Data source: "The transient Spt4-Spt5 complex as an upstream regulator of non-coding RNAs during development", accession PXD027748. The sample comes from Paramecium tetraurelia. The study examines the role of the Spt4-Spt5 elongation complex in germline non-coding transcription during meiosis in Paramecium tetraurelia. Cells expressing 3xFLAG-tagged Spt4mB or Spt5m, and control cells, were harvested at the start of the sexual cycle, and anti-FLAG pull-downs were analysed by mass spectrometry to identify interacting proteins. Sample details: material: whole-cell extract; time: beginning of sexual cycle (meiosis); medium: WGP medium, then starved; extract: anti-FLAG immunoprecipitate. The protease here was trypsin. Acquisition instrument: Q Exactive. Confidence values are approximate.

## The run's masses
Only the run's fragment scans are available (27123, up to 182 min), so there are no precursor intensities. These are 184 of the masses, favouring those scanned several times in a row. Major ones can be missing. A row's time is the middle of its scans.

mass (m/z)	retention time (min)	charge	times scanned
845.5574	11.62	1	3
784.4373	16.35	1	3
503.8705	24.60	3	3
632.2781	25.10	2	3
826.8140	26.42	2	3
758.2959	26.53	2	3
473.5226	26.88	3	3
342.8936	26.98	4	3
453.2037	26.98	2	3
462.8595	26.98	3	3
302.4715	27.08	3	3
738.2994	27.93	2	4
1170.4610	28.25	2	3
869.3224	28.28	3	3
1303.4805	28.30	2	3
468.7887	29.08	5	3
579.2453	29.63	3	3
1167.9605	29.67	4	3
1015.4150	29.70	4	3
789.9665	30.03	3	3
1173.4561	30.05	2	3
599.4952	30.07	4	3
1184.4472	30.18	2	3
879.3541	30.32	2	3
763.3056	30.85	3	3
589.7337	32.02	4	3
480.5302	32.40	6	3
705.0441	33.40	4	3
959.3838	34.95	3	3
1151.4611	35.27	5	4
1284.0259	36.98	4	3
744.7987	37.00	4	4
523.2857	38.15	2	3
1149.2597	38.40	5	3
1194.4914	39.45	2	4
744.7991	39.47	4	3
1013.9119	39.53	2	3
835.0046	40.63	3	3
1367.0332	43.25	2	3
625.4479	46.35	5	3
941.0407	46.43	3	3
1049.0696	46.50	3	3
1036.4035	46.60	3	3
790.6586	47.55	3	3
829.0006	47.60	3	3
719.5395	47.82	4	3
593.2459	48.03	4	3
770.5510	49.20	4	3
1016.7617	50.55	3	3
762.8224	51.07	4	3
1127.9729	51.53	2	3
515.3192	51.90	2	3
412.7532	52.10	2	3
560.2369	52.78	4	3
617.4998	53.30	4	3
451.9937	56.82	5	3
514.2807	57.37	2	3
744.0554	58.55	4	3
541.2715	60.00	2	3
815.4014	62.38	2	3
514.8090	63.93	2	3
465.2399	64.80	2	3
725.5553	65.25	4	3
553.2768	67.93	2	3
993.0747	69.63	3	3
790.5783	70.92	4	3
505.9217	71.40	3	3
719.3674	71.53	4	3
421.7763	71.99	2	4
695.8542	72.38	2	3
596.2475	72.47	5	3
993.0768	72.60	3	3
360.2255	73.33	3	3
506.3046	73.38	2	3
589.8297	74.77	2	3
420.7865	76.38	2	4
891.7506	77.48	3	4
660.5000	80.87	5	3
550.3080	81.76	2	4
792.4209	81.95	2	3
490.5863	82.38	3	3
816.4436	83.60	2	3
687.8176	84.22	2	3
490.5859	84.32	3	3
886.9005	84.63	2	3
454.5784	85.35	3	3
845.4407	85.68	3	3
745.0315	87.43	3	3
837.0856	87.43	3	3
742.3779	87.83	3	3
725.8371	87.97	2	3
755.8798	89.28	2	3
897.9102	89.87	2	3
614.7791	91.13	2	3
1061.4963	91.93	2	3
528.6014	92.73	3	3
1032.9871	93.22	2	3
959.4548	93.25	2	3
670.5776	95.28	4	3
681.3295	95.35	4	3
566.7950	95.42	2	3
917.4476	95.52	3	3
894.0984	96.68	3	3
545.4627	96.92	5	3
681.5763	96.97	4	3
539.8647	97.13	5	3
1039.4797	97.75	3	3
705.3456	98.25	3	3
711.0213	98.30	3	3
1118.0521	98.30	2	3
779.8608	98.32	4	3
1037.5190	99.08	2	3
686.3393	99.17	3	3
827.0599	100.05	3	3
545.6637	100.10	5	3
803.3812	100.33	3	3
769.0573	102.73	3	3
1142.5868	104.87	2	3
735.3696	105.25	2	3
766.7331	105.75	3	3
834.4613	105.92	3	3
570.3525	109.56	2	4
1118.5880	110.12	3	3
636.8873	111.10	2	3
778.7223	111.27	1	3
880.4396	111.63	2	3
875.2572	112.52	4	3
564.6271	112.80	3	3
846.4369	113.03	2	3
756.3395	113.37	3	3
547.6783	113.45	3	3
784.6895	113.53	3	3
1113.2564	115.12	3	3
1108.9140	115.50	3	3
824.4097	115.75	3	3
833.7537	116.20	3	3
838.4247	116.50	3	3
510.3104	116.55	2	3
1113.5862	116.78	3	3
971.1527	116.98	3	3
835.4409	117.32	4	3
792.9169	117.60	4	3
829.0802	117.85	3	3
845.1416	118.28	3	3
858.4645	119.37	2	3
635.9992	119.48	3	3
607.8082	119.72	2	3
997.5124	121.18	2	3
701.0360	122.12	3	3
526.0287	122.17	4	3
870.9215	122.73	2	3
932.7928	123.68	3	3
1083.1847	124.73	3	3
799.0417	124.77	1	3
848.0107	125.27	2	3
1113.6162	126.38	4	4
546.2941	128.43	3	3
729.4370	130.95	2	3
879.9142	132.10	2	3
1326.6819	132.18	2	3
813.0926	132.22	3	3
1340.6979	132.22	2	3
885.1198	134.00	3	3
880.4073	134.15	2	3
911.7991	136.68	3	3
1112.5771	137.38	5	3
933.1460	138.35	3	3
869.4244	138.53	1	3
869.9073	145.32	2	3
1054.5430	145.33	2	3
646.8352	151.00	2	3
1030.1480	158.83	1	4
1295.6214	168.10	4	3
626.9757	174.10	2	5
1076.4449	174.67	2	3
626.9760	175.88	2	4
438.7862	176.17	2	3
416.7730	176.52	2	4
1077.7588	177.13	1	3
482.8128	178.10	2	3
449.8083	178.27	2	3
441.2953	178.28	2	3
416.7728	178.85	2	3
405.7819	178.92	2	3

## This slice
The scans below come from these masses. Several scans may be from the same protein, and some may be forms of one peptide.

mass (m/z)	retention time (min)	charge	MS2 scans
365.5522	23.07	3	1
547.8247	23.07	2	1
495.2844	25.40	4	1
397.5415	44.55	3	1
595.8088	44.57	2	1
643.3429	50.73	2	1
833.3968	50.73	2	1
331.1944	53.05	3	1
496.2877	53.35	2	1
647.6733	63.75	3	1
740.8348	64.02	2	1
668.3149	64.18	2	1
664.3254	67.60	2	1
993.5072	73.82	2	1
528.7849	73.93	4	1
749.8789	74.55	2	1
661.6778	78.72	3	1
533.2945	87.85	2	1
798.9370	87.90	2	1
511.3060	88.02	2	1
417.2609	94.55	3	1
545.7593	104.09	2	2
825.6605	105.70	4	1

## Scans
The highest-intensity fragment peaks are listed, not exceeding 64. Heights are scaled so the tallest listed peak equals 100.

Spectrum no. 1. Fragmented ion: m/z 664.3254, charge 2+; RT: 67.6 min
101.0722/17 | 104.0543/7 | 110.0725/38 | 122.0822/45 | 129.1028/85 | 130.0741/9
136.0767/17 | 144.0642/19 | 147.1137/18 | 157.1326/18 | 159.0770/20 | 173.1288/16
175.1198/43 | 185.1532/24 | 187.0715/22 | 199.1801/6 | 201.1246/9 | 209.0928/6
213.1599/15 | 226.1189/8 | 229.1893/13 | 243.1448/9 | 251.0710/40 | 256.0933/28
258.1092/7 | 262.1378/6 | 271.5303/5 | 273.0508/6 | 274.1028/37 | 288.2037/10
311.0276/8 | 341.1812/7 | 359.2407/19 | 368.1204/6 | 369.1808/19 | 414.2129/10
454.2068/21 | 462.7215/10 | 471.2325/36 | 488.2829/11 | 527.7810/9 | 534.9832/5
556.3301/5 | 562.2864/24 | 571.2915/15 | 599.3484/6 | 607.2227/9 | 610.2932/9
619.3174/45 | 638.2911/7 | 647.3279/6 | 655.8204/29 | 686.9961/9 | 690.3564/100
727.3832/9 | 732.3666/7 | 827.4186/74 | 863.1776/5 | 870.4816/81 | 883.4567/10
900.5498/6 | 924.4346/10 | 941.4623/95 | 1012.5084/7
What each peak is:
104.05: imm(M)
110.07: imm(H)
159.08: a2
173.13: int. SI-CO
175.12: y1
187.07: b2
201.12: int. SI
256.09: b3-H2O
274.10: b3
288.20: y2
359.24: y3
369.18: b4-H2O
414.21: y7²⁺
462.72: y8-NH3²⁺
471.23: y8²⁺
488.28: y4
527.78: y9²⁺
562.29: y10-H2O²⁺
571.29: y10²⁺
610.29: a6
619.32: y5
638.29: b6
655.82: parent-NH3²⁺
690.36: y6
827.42: y7
924.43: y8-NH3
941.46: y8
Call: DASINHAMEALR
Estimated probability: 0.99
From: Chromosome undetermined scaffold_11, whole genome shotgun sequence (GSPATT00001149001, A0BIC4)

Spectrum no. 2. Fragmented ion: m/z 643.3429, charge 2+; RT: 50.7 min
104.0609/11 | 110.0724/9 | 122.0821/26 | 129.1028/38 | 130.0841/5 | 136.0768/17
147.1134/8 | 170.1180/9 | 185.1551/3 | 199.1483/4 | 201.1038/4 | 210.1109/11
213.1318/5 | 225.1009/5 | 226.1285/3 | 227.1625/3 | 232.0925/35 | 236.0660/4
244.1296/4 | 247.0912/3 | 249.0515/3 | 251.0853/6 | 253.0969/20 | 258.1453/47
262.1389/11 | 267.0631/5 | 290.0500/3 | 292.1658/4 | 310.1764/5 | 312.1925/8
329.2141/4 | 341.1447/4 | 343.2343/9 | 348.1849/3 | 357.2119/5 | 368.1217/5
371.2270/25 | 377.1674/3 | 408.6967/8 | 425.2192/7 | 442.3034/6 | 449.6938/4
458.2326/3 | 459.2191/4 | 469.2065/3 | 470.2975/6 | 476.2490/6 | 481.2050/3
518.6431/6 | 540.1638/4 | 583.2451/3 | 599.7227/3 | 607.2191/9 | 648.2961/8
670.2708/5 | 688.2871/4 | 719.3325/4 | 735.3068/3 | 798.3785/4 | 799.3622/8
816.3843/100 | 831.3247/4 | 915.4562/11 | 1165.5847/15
What each peak is:
129.10: y1-H2O
130.08: y1-NH3
147.11: y1
258.15: b3
341.14: int. PAGD
343.23: a4
348.18: y3
371.23: b4
408.70: y8²⁺
442.30: a5
458.23: y9²⁺
459.22: y4-NH3
469.21: int. PAGDQ
470.30: b5
476.25: y4
583.25: int. PAGDQN
648.30: y6
719.33: y7
798.38: y8-H2O
799.36: y8-NH3
816.38: y8
915.46: y9
Call: SGLLVPAGDQNSK
Estimated probability: 0.99
From: 40S ribosomal protein S25 (GSPATT00034952001, A0C3V6)

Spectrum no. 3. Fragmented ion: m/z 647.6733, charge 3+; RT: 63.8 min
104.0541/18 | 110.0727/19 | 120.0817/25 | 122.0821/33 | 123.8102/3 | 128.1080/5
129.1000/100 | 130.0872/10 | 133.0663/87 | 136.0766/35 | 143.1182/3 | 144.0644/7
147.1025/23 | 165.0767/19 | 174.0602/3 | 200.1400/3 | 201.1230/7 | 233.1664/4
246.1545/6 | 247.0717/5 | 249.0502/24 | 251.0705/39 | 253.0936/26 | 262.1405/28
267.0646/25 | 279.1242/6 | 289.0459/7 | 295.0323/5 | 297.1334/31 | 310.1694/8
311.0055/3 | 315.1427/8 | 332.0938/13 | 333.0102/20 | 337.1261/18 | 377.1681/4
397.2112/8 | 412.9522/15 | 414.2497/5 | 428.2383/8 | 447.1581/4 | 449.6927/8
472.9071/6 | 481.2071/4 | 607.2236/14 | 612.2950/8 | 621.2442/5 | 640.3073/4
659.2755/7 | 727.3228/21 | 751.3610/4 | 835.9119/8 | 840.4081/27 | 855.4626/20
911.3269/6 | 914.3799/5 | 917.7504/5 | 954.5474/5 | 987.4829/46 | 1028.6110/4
What each peak is:
120.08: imm(F)
130.09: y1-NH3
136.08: imm(Y)
200.14: b2
397.21: y3
428.24: b8²⁺
612.30: y5
727.32: y6
840.41: y7
855.46: b8
954.55: b9
987.48: y8
Call: AKDKLNNAVFLDNTSYK
Estimated probability: 0.90
From: 40S ribosomal protein S25 (GSPATT00034952001, A0C3V6)

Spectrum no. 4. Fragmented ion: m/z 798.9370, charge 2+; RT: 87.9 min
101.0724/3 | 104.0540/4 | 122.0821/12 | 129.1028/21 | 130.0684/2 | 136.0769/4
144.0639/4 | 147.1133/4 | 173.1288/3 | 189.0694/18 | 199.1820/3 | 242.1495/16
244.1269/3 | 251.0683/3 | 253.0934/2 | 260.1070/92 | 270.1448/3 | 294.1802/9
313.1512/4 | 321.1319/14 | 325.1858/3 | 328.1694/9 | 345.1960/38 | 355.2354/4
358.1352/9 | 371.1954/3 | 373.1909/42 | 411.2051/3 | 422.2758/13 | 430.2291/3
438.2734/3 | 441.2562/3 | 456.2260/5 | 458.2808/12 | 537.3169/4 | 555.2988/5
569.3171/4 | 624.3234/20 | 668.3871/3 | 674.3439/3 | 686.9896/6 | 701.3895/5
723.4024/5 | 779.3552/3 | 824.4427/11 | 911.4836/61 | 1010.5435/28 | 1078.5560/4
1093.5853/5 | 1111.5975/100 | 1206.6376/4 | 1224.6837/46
What each peak is:
104.05: imm(M)
129.10: y1-H2O
147.11: y1
189.07: b2
242.15: int. GAL
244.13: int. DK
260.11: b3
294.18: y2
345.20: a4
355.24: int. GALI
373.19: b4
422.28: y3
430.23: int. VSDK
569.32: b6-H2O
668.39: b7-H2O
723.40: y6
824.44: y7
911.48: y8
1010.54: y9
1093.59: y10-H2O
1111.60: y10
1224.68: y11
Call: MGALITVSTVSDKFK
Estimated probability: 0.99
From: 40S ribosomal protein S25 (GSPATT00034952001, A0C3V6)

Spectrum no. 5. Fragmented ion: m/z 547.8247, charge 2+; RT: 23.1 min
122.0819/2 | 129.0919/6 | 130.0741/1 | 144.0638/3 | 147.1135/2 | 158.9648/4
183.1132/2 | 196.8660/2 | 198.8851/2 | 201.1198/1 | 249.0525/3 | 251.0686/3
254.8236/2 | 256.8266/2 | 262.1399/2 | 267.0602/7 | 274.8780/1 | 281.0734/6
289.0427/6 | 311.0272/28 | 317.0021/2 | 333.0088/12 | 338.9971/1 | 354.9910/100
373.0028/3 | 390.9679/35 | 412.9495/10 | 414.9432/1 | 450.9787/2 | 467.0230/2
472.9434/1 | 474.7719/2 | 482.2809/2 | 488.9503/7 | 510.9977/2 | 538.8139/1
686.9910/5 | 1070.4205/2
What each peak is:
147.11: y1
262.14: y2
474.77: b8²⁺
482.28: y8-H2O²⁺
538.81: parent-H2O²⁺
Call: LRQHGKLDK
Estimated probability: 0.90
From: Chromosome undetermined scaffold_11, whole genome shotgun sequence (GSPATT00001149001, A0BIC4)

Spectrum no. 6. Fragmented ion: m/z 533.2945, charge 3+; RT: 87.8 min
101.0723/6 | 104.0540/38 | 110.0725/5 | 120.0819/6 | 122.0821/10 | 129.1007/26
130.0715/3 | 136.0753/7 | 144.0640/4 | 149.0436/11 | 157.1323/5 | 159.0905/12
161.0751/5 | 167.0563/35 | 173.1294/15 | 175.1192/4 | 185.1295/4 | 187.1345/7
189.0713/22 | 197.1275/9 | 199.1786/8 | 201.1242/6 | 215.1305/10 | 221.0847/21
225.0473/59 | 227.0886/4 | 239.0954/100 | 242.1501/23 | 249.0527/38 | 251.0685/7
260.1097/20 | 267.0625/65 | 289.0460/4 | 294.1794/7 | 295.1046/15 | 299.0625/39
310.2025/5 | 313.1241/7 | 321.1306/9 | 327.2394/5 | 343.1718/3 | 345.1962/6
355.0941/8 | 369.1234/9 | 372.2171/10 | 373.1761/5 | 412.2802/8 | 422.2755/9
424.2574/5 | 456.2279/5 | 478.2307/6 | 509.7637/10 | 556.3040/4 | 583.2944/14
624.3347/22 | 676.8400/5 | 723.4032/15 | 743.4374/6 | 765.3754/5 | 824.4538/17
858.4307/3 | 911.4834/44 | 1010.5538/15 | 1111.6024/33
What each peak is:
104.05: imm(M)
120.08: imm(F)
129.10: y1-H2O
161.08: a2
189.07: b2
242.15: int. GAL
260.11: b3
294.18: y2
422.28: y3
478.23: int. SDKF
556.30: y10²⁺
624.33: y5
723.40: y6
824.45: y7
911.48: y8
1010.55: y9
1111.60: y10
Call: MGALITVSTVSDKFK selected as M+1
Estimated probability: 0.99
From: 40S ribosomal protein S25 (GSPATT00034952001, A0C3V6)

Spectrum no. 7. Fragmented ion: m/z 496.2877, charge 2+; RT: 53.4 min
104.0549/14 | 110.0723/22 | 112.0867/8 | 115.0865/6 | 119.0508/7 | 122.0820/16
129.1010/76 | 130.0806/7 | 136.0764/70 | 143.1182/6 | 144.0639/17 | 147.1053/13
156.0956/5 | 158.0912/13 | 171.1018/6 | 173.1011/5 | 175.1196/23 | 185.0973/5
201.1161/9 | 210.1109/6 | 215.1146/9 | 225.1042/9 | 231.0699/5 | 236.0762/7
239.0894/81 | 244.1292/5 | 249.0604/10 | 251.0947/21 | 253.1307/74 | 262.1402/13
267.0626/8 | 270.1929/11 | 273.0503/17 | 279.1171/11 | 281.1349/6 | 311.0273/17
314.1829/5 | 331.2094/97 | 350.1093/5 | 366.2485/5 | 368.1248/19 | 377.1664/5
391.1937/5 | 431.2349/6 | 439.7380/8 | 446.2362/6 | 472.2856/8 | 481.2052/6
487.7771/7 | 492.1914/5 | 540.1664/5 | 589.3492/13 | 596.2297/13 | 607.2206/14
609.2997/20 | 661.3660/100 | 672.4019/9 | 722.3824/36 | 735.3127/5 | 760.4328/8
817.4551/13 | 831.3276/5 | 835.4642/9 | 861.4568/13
What each peak is:
112.09: imm(R-NH3)
136.08: imm(Y)
158.09: y1-NH3
175.12: y1
215.11: y2-NH3
270.19: b2
314.18: y3-NH3
331.21: y3
366.25: b3-NH3
431.23: y7-NH3²⁺
446.24: y4
487.78: parent-NH3²⁺
609.30: y5
661.37: b5
722.38: y6
760.43: b6
817.46: b7
861.46: y7-NH3
Call: IRIYDVGR
Estimated probability: 0.99
From: Chromosome undetermined scaffold_11, whole genome shotgun sequence (GSPATT00001149001, A0BIC4)

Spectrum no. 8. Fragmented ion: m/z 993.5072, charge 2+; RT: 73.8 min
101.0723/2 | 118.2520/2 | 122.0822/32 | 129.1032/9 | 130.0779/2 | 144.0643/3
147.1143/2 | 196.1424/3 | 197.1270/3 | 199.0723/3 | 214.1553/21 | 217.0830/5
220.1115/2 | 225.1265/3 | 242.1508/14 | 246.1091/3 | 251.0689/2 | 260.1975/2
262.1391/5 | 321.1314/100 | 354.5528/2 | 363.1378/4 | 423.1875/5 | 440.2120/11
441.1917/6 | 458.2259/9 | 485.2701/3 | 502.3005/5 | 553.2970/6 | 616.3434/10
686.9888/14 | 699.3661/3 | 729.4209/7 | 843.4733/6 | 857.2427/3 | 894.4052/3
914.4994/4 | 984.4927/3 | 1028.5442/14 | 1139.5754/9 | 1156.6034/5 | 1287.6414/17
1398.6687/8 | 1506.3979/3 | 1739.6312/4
What each peak is:
101.07: a1
129.10: y1-H2O
147.11: y1
199.07: int. SE-H2O
214.16: a2
217.08: int. SE
225.13: b2-NH3
242.15: b2
260.20: y2
440.21: b4-H2O
441.19: b4-NH3
458.23: b4
485.27: y4-NH3
502.30: y4
553.30: b5-H2O
616.34: y5
699.37: b6
729.42: y6
843.47: y7
914.50: y8
984.49: parent-H2O²⁺
1028.54: y9
1139.58: y10-NH3
1156.60: y10
1287.64: y11
1398.67: y12-NH3
Call: QISELQMQNANLNNQLK
Estimated probability: 0.99
From: Uncharacterized protein (GSPATT00002875001, A0DR07)

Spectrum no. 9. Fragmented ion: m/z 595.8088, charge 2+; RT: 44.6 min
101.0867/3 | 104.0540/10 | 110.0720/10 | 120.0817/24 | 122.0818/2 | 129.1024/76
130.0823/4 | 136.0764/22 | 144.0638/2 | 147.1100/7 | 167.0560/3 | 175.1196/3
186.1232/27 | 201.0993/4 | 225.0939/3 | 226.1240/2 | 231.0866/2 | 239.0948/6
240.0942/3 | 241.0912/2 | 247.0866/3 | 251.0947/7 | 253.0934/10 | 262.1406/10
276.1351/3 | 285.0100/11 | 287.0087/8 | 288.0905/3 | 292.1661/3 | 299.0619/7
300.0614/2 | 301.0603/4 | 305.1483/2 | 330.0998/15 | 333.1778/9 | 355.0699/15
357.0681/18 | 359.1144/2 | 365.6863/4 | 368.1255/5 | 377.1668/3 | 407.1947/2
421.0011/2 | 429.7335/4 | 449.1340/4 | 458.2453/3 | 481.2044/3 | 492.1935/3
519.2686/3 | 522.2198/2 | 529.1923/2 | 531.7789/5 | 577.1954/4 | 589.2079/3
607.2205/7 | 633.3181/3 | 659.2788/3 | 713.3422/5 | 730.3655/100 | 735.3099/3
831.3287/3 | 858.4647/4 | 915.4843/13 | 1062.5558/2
What each peak is:
120.08: imm(F)
175.12: y1
276.14: b3
365.69: y7²⁺
429.73: y8²⁺
458.25: y9²⁺
519.27: y5
531.78: y10²⁺
633.32: y6
713.34: y7-NH3
730.37: y7
858.46: y8
915.48: y9
1062.56: y10
Call: GAFGKPNGLCAR
Estimated probability: 0.99
From: Chromosome undetermined scaffold_11, whole genome shotgun sequence (GSPATT00001149001, A0BIC4)

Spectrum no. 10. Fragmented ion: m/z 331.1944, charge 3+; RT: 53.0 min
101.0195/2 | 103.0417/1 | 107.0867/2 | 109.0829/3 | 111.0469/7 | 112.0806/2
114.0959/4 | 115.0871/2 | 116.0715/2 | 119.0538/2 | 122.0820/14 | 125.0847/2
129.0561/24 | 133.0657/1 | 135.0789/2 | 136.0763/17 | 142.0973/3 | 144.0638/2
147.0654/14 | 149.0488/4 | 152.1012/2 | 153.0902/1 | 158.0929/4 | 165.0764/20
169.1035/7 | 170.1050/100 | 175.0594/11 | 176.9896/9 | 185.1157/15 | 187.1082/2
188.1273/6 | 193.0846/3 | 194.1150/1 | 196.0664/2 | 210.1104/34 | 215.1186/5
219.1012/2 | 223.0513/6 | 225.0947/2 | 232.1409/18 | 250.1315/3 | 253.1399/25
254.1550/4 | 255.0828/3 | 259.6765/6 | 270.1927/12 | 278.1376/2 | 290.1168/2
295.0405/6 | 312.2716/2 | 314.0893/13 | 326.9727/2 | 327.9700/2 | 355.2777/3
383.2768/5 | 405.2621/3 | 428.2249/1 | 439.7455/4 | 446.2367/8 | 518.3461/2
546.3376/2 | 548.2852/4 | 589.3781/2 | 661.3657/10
The same neutral mass as scan 7, at another charge and at about the same time. The peaks in common include scan 7's b2, b5 and y4.
What each peak is:
136.08: imm(Y)
158.09: y1-NH3
232.14: y2
270.19: b2
355.28: a3
383.28: b3
428.22: y4-H2O
439.75: y7²⁺
446.24: y4
518.35: a4
546.34: b4
661.37: b5
Call: IRIYDVGR
Estimated probability: 0.99
From: Chromosome undetermined scaffold_11, whole genome shotgun sequence (GSPATT00001149001, A0BIC4)

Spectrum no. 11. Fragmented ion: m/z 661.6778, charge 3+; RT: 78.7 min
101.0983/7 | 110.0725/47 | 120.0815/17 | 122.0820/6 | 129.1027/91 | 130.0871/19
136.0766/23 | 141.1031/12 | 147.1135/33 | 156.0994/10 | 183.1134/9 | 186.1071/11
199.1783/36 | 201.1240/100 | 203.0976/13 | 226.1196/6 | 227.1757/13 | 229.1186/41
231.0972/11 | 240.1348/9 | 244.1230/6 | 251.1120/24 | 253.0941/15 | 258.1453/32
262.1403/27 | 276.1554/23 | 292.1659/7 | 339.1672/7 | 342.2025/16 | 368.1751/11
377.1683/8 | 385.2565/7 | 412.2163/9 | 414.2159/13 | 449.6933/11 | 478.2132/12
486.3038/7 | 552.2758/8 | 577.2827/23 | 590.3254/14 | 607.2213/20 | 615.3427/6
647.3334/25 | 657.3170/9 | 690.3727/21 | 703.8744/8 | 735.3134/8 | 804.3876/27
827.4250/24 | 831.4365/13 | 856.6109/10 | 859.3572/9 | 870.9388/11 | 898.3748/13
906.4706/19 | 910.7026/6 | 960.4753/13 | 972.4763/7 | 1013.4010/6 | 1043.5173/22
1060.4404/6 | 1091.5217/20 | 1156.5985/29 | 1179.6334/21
What each peak is:
110.07: imm(H)
120.08: imm(F)
129.10: y1-H2O
130.09: y1-NH3
147.11: y1
183.11: b2-NH3
231.10: y4-NH3²⁺
240.13: int. PAA
258.15: y2-H2O
276.16: y2
414.22: y7²⁺
478.21: y4
577.28: y5
590.33: y11²⁺
647.33: b12²⁺
657.32: b6
690.37: y6
703.87: b13²⁺
804.39: b7
827.43: y7
972.48: b9
1043.52: b10
1156.60: b11
1179.63: y11
Call: KANVDEFPAAIHIVSDEK
Estimated probability: 0.99
From: Chromosome undetermined scaffold_11, whole genome shotgun sequence (GSPATT00001149001, A0BIC4)

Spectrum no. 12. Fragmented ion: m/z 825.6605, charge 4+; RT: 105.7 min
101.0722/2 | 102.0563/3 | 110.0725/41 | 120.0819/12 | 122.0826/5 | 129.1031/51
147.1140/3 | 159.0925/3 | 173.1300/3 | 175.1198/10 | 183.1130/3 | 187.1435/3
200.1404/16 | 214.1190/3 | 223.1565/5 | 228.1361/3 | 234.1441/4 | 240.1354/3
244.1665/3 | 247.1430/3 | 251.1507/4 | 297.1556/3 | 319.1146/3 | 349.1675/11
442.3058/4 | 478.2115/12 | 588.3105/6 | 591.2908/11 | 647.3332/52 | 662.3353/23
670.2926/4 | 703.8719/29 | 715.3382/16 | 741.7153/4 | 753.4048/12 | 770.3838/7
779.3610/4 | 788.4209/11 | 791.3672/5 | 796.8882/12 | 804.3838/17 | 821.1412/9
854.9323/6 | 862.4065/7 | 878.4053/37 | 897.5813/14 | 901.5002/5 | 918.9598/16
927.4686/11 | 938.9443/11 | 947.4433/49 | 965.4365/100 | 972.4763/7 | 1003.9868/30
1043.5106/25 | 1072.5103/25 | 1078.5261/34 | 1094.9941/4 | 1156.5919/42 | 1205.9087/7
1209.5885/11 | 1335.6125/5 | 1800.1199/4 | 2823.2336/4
Relative to scan 11, this peptide measures about 1316.60 Da heavier. Shared peaks include that scan's b7, b9, b10, b11, b12²⁺ and b13²⁺. Moved by the same mass, divided by the ion's charge: scan 11's y7²⁺ to 1072.51 (y19²⁺ here).
What each peak is:
101.07: imm(Q)
102.06: imm(E)
110.07: imm(H)
120.08: imm(F)
175.12: y1
183.11: b2-NH3
200.14: b2
214.12: int. NV
223.16: int. IH-CO
240.14: int. PAA
251.15: int. IH
297.16: b3-NH3
349.17: y3
478.21: y4
591.29: y5
647.33: b12²⁺
662.34: y6
703.87: b13²⁺
715.34: y19³⁺
753.40: b14²⁺
788.42: b15-NH3²⁺
791.37: y7
796.89: y14²⁺
804.38: b7
878.41: y8
918.96: b17²⁺
938.94: y17-NH3²⁺
947.44: y17²⁺
965.44: y9
972.48: b9
1003.99: y18²⁺
1043.51: b10
1072.51: y19²⁺
1078.53: y10
1156.59: b11
1335.61: y12
Call: KANVDEFPAAIHIVSDEKEQISSEALEACR
Estimated probability: 0.99
From: Chromosome undetermined scaffold_11, whole genome shotgun sequence (GSPATT00001149001, A0BIC4)

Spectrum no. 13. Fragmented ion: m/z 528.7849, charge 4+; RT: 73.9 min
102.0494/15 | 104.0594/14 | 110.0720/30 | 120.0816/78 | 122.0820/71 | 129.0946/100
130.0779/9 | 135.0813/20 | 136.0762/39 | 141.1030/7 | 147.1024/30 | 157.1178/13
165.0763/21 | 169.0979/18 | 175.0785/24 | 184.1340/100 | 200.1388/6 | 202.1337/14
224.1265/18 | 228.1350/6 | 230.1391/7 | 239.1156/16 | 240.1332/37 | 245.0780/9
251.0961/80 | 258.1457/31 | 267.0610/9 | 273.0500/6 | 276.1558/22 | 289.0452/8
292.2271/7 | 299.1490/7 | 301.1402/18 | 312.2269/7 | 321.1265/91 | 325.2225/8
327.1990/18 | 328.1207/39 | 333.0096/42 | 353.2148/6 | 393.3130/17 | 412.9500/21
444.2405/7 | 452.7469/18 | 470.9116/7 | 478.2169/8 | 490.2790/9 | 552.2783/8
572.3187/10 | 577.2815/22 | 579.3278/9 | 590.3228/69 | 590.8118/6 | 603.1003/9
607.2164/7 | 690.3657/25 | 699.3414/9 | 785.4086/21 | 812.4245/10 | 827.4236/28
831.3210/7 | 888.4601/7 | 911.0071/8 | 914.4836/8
What each peak is:
110.07: imm(H)
120.08: imm(F)
240.13: int. PAA
258.15: y2-H2O
276.16: y2
353.21: int. PAAI
478.22: y4
490.28: int. PAAIH
577.28: y5
590.32: y11²⁺
690.37: y6
785.41: b7
827.42: y7
914.48: b8-H2O
Call: KKANVDEFPAAIHIVSDEK selected as M+1
Estimated probability: 0.90
From: Chromosome undetermined scaffold_11, whole genome shotgun sequence (GSPATT00001149001, A0BIC4)

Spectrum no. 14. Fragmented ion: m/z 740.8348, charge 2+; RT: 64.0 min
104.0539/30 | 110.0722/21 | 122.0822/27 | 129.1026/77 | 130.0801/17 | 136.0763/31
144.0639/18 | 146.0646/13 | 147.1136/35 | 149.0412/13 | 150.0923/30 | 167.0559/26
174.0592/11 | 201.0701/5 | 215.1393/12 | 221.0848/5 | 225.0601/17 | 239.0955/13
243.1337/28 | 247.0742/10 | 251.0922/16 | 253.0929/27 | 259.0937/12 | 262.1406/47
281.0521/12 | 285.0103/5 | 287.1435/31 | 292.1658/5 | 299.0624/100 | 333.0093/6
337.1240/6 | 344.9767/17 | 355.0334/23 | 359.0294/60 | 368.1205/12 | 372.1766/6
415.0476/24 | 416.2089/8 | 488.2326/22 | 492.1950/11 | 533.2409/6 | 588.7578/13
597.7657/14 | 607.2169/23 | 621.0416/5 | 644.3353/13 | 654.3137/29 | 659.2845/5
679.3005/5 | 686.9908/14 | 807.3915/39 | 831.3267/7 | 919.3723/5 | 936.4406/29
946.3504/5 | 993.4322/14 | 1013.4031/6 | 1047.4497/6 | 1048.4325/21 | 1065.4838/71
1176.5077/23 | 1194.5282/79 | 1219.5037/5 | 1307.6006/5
What each peak is:
104.05: imm(M)
129.10: y1-H2O
136.08: imm(Y)
146.06: a1
147.11: y1
174.06: b1
215.14: int. IE-CO
243.13: int. IE
259.09: int. EE
262.14: y2
287.14: b2
372.18: int. IEE
488.23: y4
533.24: y8²⁺
588.76: y9-H2O²⁺
597.77: y9²⁺
644.34: y5
654.31: y10²⁺
807.39: y6
936.44: y7
993.43: b7
1065.48: y8
1176.51: y9-H2O
1194.53: y9
1307.60: y10
Call: (ac)-MIEEEYRPEDK
Estimated probability: 0.99
From: RNA polymerase subunit H/Rpb5 C-terminal domain-containing protein (GSPATT00029882001, A0BL34)

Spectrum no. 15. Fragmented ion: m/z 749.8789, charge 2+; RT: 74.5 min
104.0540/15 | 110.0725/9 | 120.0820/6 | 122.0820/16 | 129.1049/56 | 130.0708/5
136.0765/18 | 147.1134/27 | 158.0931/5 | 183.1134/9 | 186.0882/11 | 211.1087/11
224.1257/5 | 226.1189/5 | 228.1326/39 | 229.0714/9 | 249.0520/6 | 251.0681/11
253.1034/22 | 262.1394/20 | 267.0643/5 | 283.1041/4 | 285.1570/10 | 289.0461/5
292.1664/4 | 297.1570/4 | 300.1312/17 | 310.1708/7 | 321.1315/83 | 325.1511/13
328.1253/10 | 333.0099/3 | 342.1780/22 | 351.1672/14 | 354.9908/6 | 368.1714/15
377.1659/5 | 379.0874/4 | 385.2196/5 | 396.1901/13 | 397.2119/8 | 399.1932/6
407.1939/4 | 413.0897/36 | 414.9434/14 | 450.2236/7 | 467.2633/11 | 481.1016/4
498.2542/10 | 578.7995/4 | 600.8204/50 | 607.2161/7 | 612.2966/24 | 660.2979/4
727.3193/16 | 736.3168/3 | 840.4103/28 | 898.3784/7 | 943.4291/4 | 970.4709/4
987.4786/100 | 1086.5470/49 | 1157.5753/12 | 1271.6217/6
Against scan 3, the neutral mass is about 442.25 Da lighter. Recurring here: that scan's y3, y5, y6, y7 and y8.
What each peak is:
120.08: imm(F)
136.08: imm(Y)
147.11: y1
158.09: int. NA-CO
186.09: int. NA
211.11: b2-NH3
228.13: b2
285.16: int. NAV
292.17: y2-H2O
300.13: int. NNA
310.17: y2
325.15: b3-NH3
342.18: b3
396.19: b4-NH3
397.21: y3
498.25: y4
612.30: y5
727.32: y6
840.41: y7
970.47: y8-NH3
987.48: y8
1086.55: y9
1157.58: y10
1271.62: y11
Call: LNNAVFLDNTSYK
Estimated probability: 0.99
From: 40S ribosomal protein S25 (GSPATT00034952001, A0C3V6)

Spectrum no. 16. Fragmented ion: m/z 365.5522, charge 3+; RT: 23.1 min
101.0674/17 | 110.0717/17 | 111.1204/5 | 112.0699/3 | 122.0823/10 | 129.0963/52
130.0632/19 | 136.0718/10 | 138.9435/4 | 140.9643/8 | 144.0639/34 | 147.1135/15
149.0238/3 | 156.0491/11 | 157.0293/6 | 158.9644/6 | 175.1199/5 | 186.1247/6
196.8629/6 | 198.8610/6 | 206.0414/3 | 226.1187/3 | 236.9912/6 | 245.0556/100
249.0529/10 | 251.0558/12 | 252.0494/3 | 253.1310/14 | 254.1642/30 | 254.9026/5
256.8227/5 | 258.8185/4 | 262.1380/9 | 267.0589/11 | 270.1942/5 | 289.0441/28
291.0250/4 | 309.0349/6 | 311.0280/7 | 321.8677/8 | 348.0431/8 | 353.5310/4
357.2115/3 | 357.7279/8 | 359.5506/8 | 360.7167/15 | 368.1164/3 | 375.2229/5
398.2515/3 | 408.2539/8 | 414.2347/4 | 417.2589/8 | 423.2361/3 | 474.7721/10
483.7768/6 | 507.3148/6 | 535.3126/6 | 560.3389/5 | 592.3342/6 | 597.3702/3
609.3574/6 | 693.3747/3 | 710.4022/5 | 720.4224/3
The same neutral mass as scan 5, at another charge and at about the same time. Recurring here: that scan's b8²⁺, y1 and y2.
What each peak is:
110.07: imm(H)
147.11: y1
262.14: y2
270.19: b2
357.21: y3-H2O
359.55: parent-H2O³⁺
360.72: b6²⁺
375.22: y3
398.25: b3
408.25: b7-H2O²⁺
417.26: b7²⁺
474.77: b8²⁺
507.31: a4
535.31: b4
560.34: y5
592.33: b5
720.42: b6
Call: LRQHGKLDK
Estimated probability: 0.99
From: Chromosome undetermined scaffold_11, whole genome shotgun sequence (GSPATT00001149001, A0BIC4)

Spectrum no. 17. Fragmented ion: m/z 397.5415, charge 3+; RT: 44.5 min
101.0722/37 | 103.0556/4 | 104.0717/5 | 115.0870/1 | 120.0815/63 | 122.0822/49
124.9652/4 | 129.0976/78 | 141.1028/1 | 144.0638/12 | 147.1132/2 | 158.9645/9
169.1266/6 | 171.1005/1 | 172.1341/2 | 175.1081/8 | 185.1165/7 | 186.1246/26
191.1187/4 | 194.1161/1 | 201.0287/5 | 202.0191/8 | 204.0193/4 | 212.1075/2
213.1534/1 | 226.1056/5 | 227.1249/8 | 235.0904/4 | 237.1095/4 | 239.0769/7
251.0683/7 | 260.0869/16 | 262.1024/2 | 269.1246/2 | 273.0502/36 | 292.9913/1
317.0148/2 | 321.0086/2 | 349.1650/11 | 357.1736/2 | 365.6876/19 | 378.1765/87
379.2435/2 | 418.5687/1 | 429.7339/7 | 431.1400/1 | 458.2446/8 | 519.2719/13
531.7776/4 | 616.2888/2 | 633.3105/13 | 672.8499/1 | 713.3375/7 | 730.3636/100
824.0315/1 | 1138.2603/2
Same neutral mass as scan 9, at another charge and at about the same time. Recurring here: scan 9's y5, y6, y7, y7²⁺, y8²⁺, y9²⁺ and y10²⁺.
What each peak is:
101.07: a2
120.08: imm(F)
269.12: int. PNG
349.17: y3
357.17: y7-NH3²⁺
365.69: y7²⁺
429.73: y8²⁺
458.24: y9²⁺
519.27: y5
531.78: y10²⁺
616.29: y6-NH3
633.31: y6
713.34: y7-NH3
730.36: y7
Call: GAFGKPNGLCAR
Estimated probability: 0.99
From: Chromosome undetermined scaffold_11, whole genome shotgun sequence (GSPATT00001149001, A0BIC4)

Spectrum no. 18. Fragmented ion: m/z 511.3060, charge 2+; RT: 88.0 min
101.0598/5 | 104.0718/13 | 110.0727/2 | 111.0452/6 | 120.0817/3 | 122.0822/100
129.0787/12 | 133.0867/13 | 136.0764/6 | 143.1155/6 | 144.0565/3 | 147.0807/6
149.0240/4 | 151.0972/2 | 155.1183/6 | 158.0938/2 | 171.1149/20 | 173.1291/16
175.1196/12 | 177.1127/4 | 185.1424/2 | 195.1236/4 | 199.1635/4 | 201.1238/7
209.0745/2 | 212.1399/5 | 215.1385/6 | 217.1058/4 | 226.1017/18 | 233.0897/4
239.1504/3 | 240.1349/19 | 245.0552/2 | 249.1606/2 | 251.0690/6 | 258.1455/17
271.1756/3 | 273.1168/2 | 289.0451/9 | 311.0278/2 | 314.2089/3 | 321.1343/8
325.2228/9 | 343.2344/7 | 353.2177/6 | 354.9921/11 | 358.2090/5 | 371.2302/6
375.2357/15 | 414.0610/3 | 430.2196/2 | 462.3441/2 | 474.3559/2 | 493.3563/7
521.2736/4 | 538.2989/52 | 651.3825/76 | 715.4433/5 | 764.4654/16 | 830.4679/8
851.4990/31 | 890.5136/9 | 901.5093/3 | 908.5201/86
What each peak is:
136.08: imm(Y)
143.12: a2
158.09: y1-NH3
171.11: b2
173.13: int. SI-CO
175.12: y1
201.12: int. SI
240.13: b3-H2O
258.15: b3
271.18: y2-NH3
314.21: int. SIL
343.23: a4
353.22: b4-H2O
358.21: y3-NH3
371.23: b4
375.24: y3
521.27: y4-NH3
538.30: y4
651.38: y5
764.47: y6
851.50: y7
890.51: y8-H2O
908.52: y8
Call: IGSILYSLR
Estimated probability: 0.99
From: Chromosome undetermined scaffold_11, whole genome shotgun sequence (GSPATT00001149001, A0BIC4)

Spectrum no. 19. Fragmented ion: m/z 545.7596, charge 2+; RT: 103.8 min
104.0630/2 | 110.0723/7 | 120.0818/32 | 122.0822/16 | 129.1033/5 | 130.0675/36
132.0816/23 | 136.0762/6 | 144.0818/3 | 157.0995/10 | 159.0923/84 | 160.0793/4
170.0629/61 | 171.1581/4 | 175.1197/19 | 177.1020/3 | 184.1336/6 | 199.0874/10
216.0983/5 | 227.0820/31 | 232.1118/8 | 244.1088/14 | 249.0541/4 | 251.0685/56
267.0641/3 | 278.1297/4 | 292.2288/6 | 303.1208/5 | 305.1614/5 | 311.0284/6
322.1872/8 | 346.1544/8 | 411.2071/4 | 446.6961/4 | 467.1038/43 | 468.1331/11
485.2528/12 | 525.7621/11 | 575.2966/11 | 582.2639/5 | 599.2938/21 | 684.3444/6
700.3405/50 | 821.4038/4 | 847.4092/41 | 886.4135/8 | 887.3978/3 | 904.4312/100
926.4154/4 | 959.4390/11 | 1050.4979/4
What each peak is:
120.08: imm(F)
136.08: imm(Y)
159.09: imm(W)
175.12: y1
216.10: int. TN
244.11: b2
305.16: y2-NH3
322.19: y2
485.25: y3
582.26: y4-NH3
599.29: y4
700.34: y5
847.41: y6
886.41: y7-H2O
887.40: y7-NH3
904.43: y7
Call: WGFTNYFR
Estimated probability: 0.99
From: Chromosome undetermined scaffold_11, whole genome shotgun sequence (GSPATT00001149001, A0BIC4)

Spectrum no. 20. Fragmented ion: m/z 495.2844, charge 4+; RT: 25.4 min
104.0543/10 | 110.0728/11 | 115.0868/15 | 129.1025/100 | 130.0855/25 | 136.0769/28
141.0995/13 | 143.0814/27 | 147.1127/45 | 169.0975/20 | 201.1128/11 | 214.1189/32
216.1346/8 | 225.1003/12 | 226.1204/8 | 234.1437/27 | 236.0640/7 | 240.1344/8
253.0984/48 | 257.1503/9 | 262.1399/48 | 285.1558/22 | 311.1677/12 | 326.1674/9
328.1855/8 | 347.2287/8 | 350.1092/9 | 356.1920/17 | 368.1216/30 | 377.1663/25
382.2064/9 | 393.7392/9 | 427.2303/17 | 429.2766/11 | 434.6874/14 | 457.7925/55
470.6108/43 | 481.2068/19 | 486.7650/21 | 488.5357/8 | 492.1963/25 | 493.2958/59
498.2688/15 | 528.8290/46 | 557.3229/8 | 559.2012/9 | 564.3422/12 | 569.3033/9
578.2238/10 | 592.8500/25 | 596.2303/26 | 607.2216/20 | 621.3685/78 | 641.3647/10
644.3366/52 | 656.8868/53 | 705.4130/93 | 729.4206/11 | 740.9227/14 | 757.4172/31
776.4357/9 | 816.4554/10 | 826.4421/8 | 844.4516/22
What each peak is:
115.09: a2
129.10: y1-H2O
130.09: y1-NH3
143.08: b2
147.11: y1
214.12: b3
285.16: b4
356.19: b5
427.23: b6
498.27: b7
569.30: b8
Call: AAAAAAAADKPQAQKKAPAPK selected as M+3
Estimated probability: 0.90
From: 40S ribosomal protein S25 (GSPATT00034952001, A0C3V6)

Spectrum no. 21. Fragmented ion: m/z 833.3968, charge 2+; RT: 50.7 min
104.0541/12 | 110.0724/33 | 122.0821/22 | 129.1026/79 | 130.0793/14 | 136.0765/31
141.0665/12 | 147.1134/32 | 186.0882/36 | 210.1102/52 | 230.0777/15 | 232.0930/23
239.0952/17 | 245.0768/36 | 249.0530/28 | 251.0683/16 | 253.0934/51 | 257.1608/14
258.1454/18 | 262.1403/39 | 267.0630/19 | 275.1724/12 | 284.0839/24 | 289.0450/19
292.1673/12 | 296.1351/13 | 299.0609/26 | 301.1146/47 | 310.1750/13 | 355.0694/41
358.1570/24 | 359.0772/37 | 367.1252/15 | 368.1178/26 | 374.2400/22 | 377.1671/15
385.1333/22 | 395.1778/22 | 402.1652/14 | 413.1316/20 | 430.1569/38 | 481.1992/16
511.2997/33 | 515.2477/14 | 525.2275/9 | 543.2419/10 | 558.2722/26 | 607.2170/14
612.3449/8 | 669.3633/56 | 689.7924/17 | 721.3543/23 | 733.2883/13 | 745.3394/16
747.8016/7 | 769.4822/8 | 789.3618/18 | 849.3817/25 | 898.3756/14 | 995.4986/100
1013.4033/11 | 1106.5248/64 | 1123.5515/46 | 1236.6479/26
What each peak is:
110.07: imm(H)
129.10: y1-H2O
136.08: imm(Y)
147.11: y1
186.09: b2
230.08: int. ND
245.08: int. DE
257.16: y2-H2O
258.15: y2-NH3
275.17: y2
284.08: b3-NH3
296.14: int. GTH
301.11: b3
374.24: y3
402.17: a4
413.13: b4-NH3
430.16: b4
511.30: y4
515.25: a5
525.23: b5-H2O
543.24: b5
612.34: y5
669.36: y6
789.36: y13-NH3²⁺
995.50: y8
1106.52: y9-NH3
1123.55: y9
1236.65: y10
Call: ANDELQYYGTHVQK
Estimated probability: 0.99
From: Chromosome undetermined scaffold_11, whole genome shotgun sequence (GSPATT00001149001, A0BIC4)

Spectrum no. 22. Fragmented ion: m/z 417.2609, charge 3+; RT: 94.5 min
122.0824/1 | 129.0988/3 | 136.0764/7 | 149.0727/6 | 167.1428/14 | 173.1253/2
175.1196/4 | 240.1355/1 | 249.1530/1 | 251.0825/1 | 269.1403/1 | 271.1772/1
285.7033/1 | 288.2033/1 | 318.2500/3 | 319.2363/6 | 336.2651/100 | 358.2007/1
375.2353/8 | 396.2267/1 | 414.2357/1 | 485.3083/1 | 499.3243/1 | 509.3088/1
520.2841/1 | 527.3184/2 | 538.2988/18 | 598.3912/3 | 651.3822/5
What each peak is:
136.08: imm(Y)
175.12: y1
271.18: y2-NH3
288.20: y2
375.24: y3
485.31: b5
520.28: y4-H2O
538.30: y4
598.39: b6
651.38: y5
Call: VKIGSILYSLR selected as M+1
Estimated probability: 0.99
From: Chromosome undetermined scaffold_11, whole genome shotgun sequence (GSPATT00001149001, A0BIC4)

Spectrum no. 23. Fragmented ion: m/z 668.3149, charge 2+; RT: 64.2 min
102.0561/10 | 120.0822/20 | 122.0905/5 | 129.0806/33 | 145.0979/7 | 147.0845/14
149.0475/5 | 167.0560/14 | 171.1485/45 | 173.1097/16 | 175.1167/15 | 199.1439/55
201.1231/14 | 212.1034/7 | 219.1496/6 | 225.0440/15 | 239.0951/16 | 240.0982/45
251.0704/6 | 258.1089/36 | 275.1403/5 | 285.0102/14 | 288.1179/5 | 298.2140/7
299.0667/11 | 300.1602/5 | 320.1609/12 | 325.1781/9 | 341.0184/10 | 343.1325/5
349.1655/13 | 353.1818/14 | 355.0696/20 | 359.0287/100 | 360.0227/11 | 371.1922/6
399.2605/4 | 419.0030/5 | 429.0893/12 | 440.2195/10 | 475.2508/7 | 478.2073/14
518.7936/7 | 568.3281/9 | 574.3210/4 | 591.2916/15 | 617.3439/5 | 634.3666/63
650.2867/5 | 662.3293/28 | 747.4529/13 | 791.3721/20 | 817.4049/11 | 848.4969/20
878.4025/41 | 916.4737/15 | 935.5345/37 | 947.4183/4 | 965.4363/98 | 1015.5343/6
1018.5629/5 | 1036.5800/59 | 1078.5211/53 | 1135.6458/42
Relative to scan 12, the neutral mass is about 1964.00 Da lighter. Shared peaks include scan 12's y3, y4, y5, y6, y7, y8, y9 and y10.
What each peak is:
102.06: a1
175.12: y1
240.10: b2-H2O
258.11: b2
288.12: int. SEA
349.17: y3
353.18: b3-H2O
371.19: b3
478.21: y4
591.29: y5
662.33: y6
791.37: y7
878.40: y8
947.42: y9-H2O
965.44: y9
1078.52: y10
Call: EQISSEALEACR
Estimated probability: 0.99
From: Chromosome undetermined scaffold_11, whole genome shotgun sequence (GSPATT00001149001, A0BIC4)
Likely co-fragmented peptide: VVVTSTIPFSKR, 2+, precursor 667.40. Ions: b2 199.14, b3 298.21, b4 399.26, y5 634.37, y6 747.45, y7 848.50, y8 935.53, y9 1036.58, y10 1135.65

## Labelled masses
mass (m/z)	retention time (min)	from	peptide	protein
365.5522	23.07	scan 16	LRQHGKLDK	Chromosome undetermined scaffold_11, whole genome shotgun sequence (A0BIC4)
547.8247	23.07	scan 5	LRQHGKLDK	Chromosome undetermined scaffold_11, whole genome shotgun sequence (A0BIC4)
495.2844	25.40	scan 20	AAAAAAAADKPQAQKKAPAPK selected as M+3	40S ribosomal protein S25 (A0C3V6)
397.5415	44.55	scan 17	GAFGKPNGLCAR	Chromosome undetermined scaffold_11, whole genome shotgun sequence (A0BIC4)
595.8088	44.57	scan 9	GAFGKPNGLCAR	Chromosome undetermined scaffold_11, whole genome shotgun sequence (A0BIC4)
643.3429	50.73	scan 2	SGLLVPAGDQNSK	40S ribosomal protein S25 (A0C3V6)
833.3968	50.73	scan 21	ANDELQYYGTHVQK	Chromosome undetermined scaffold_11, whole genome shotgun sequence (A0BIC4)
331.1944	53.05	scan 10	IRIYDVGR	Chromosome undetermined scaffold_11, whole genome shotgun sequence (A0BIC4)
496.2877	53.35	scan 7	IRIYDVGR	Chromosome undetermined scaffold_11, whole genome shotgun sequence (A0BIC4)
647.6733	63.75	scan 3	AKDKLNNAVFLDNTSYK	40S ribosomal protein S25 (A0C3V6)
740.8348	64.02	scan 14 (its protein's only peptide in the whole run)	(ac)-MIEEEYRPEDK	RNA polymerase subunit H/Rpb5 C-terminal domain-containing protein (A0BL34) (rests on one peptide)
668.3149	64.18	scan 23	EQISSEALEACR	Chromosome undetermined scaffold_11, whole genome shotgun sequence (A0BIC4)
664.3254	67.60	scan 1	DASINHAMEALR	Chromosome undetermined scaffold_11, whole genome shotgun sequence (A0BIC4)
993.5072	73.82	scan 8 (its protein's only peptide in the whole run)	QISELQMQNANLNNQLK	Uncharacterized protein (A0DR07) (rests on one peptide)
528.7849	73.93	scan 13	KKANVDEFPAAIHIVSDEK selected as M+1	Chromosome undetermined scaffold_11, whole genome shotgun sequence (A0BIC4)
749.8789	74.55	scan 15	LNNAVFLDNTSYK	40S ribosomal protein S25 (A0C3V6)
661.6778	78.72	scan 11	KANVDEFPAAIHIVSDEK	Chromosome undetermined scaffold_11, whole genome shotgun sequence (A0BIC4)
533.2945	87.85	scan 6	MGALITVSTVSDKFK selected as M+1	40S ribosomal protein S25 (A0C3V6)
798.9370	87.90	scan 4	MGALITVSTVSDKFK	40S ribosomal protein S25 (A0C3V6)
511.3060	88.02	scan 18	IGSILYSLR	Chromosome undetermined scaffold_11, whole genome shotgun sequence (A0BIC4)
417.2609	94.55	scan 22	VKIGSILYSLR selected as M+1	Chromosome undetermined scaffold_11, whole genome shotgun sequence (A0BIC4)
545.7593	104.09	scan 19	WGFTNYFR	Chromosome undetermined scaffold_11, whole genome shotgun sequence (A0BIC4)
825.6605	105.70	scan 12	KANVDEFPAAIHIVSDEKEQISSEALEACR	Chromosome undetermined scaffold_11, whole genome shotgun sequence (A0BIC4)

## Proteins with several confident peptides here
- Scans 1, 5, 7, 9, 10, 11, 12, 13, 16, 17, 18, 19, 21, 22 and 23: 12 peptides of Chromosome undetermined scaffold_11, whole genome shotgun sequence (GSPATT00001149001, A0BIC4). These scans cover residues 31-69, 117-139, 142-153, 171-178 and 186-208 of its 217 residues.
- Scans 2, 3, 4, 6, 15 and 20: 5 peptides of 40S ribosomal protein S25 (GSPATT00034952001, A0C3V6). These scans cover residues 99-115, 124-138, 154-166 and 182-202 of its 204 residues.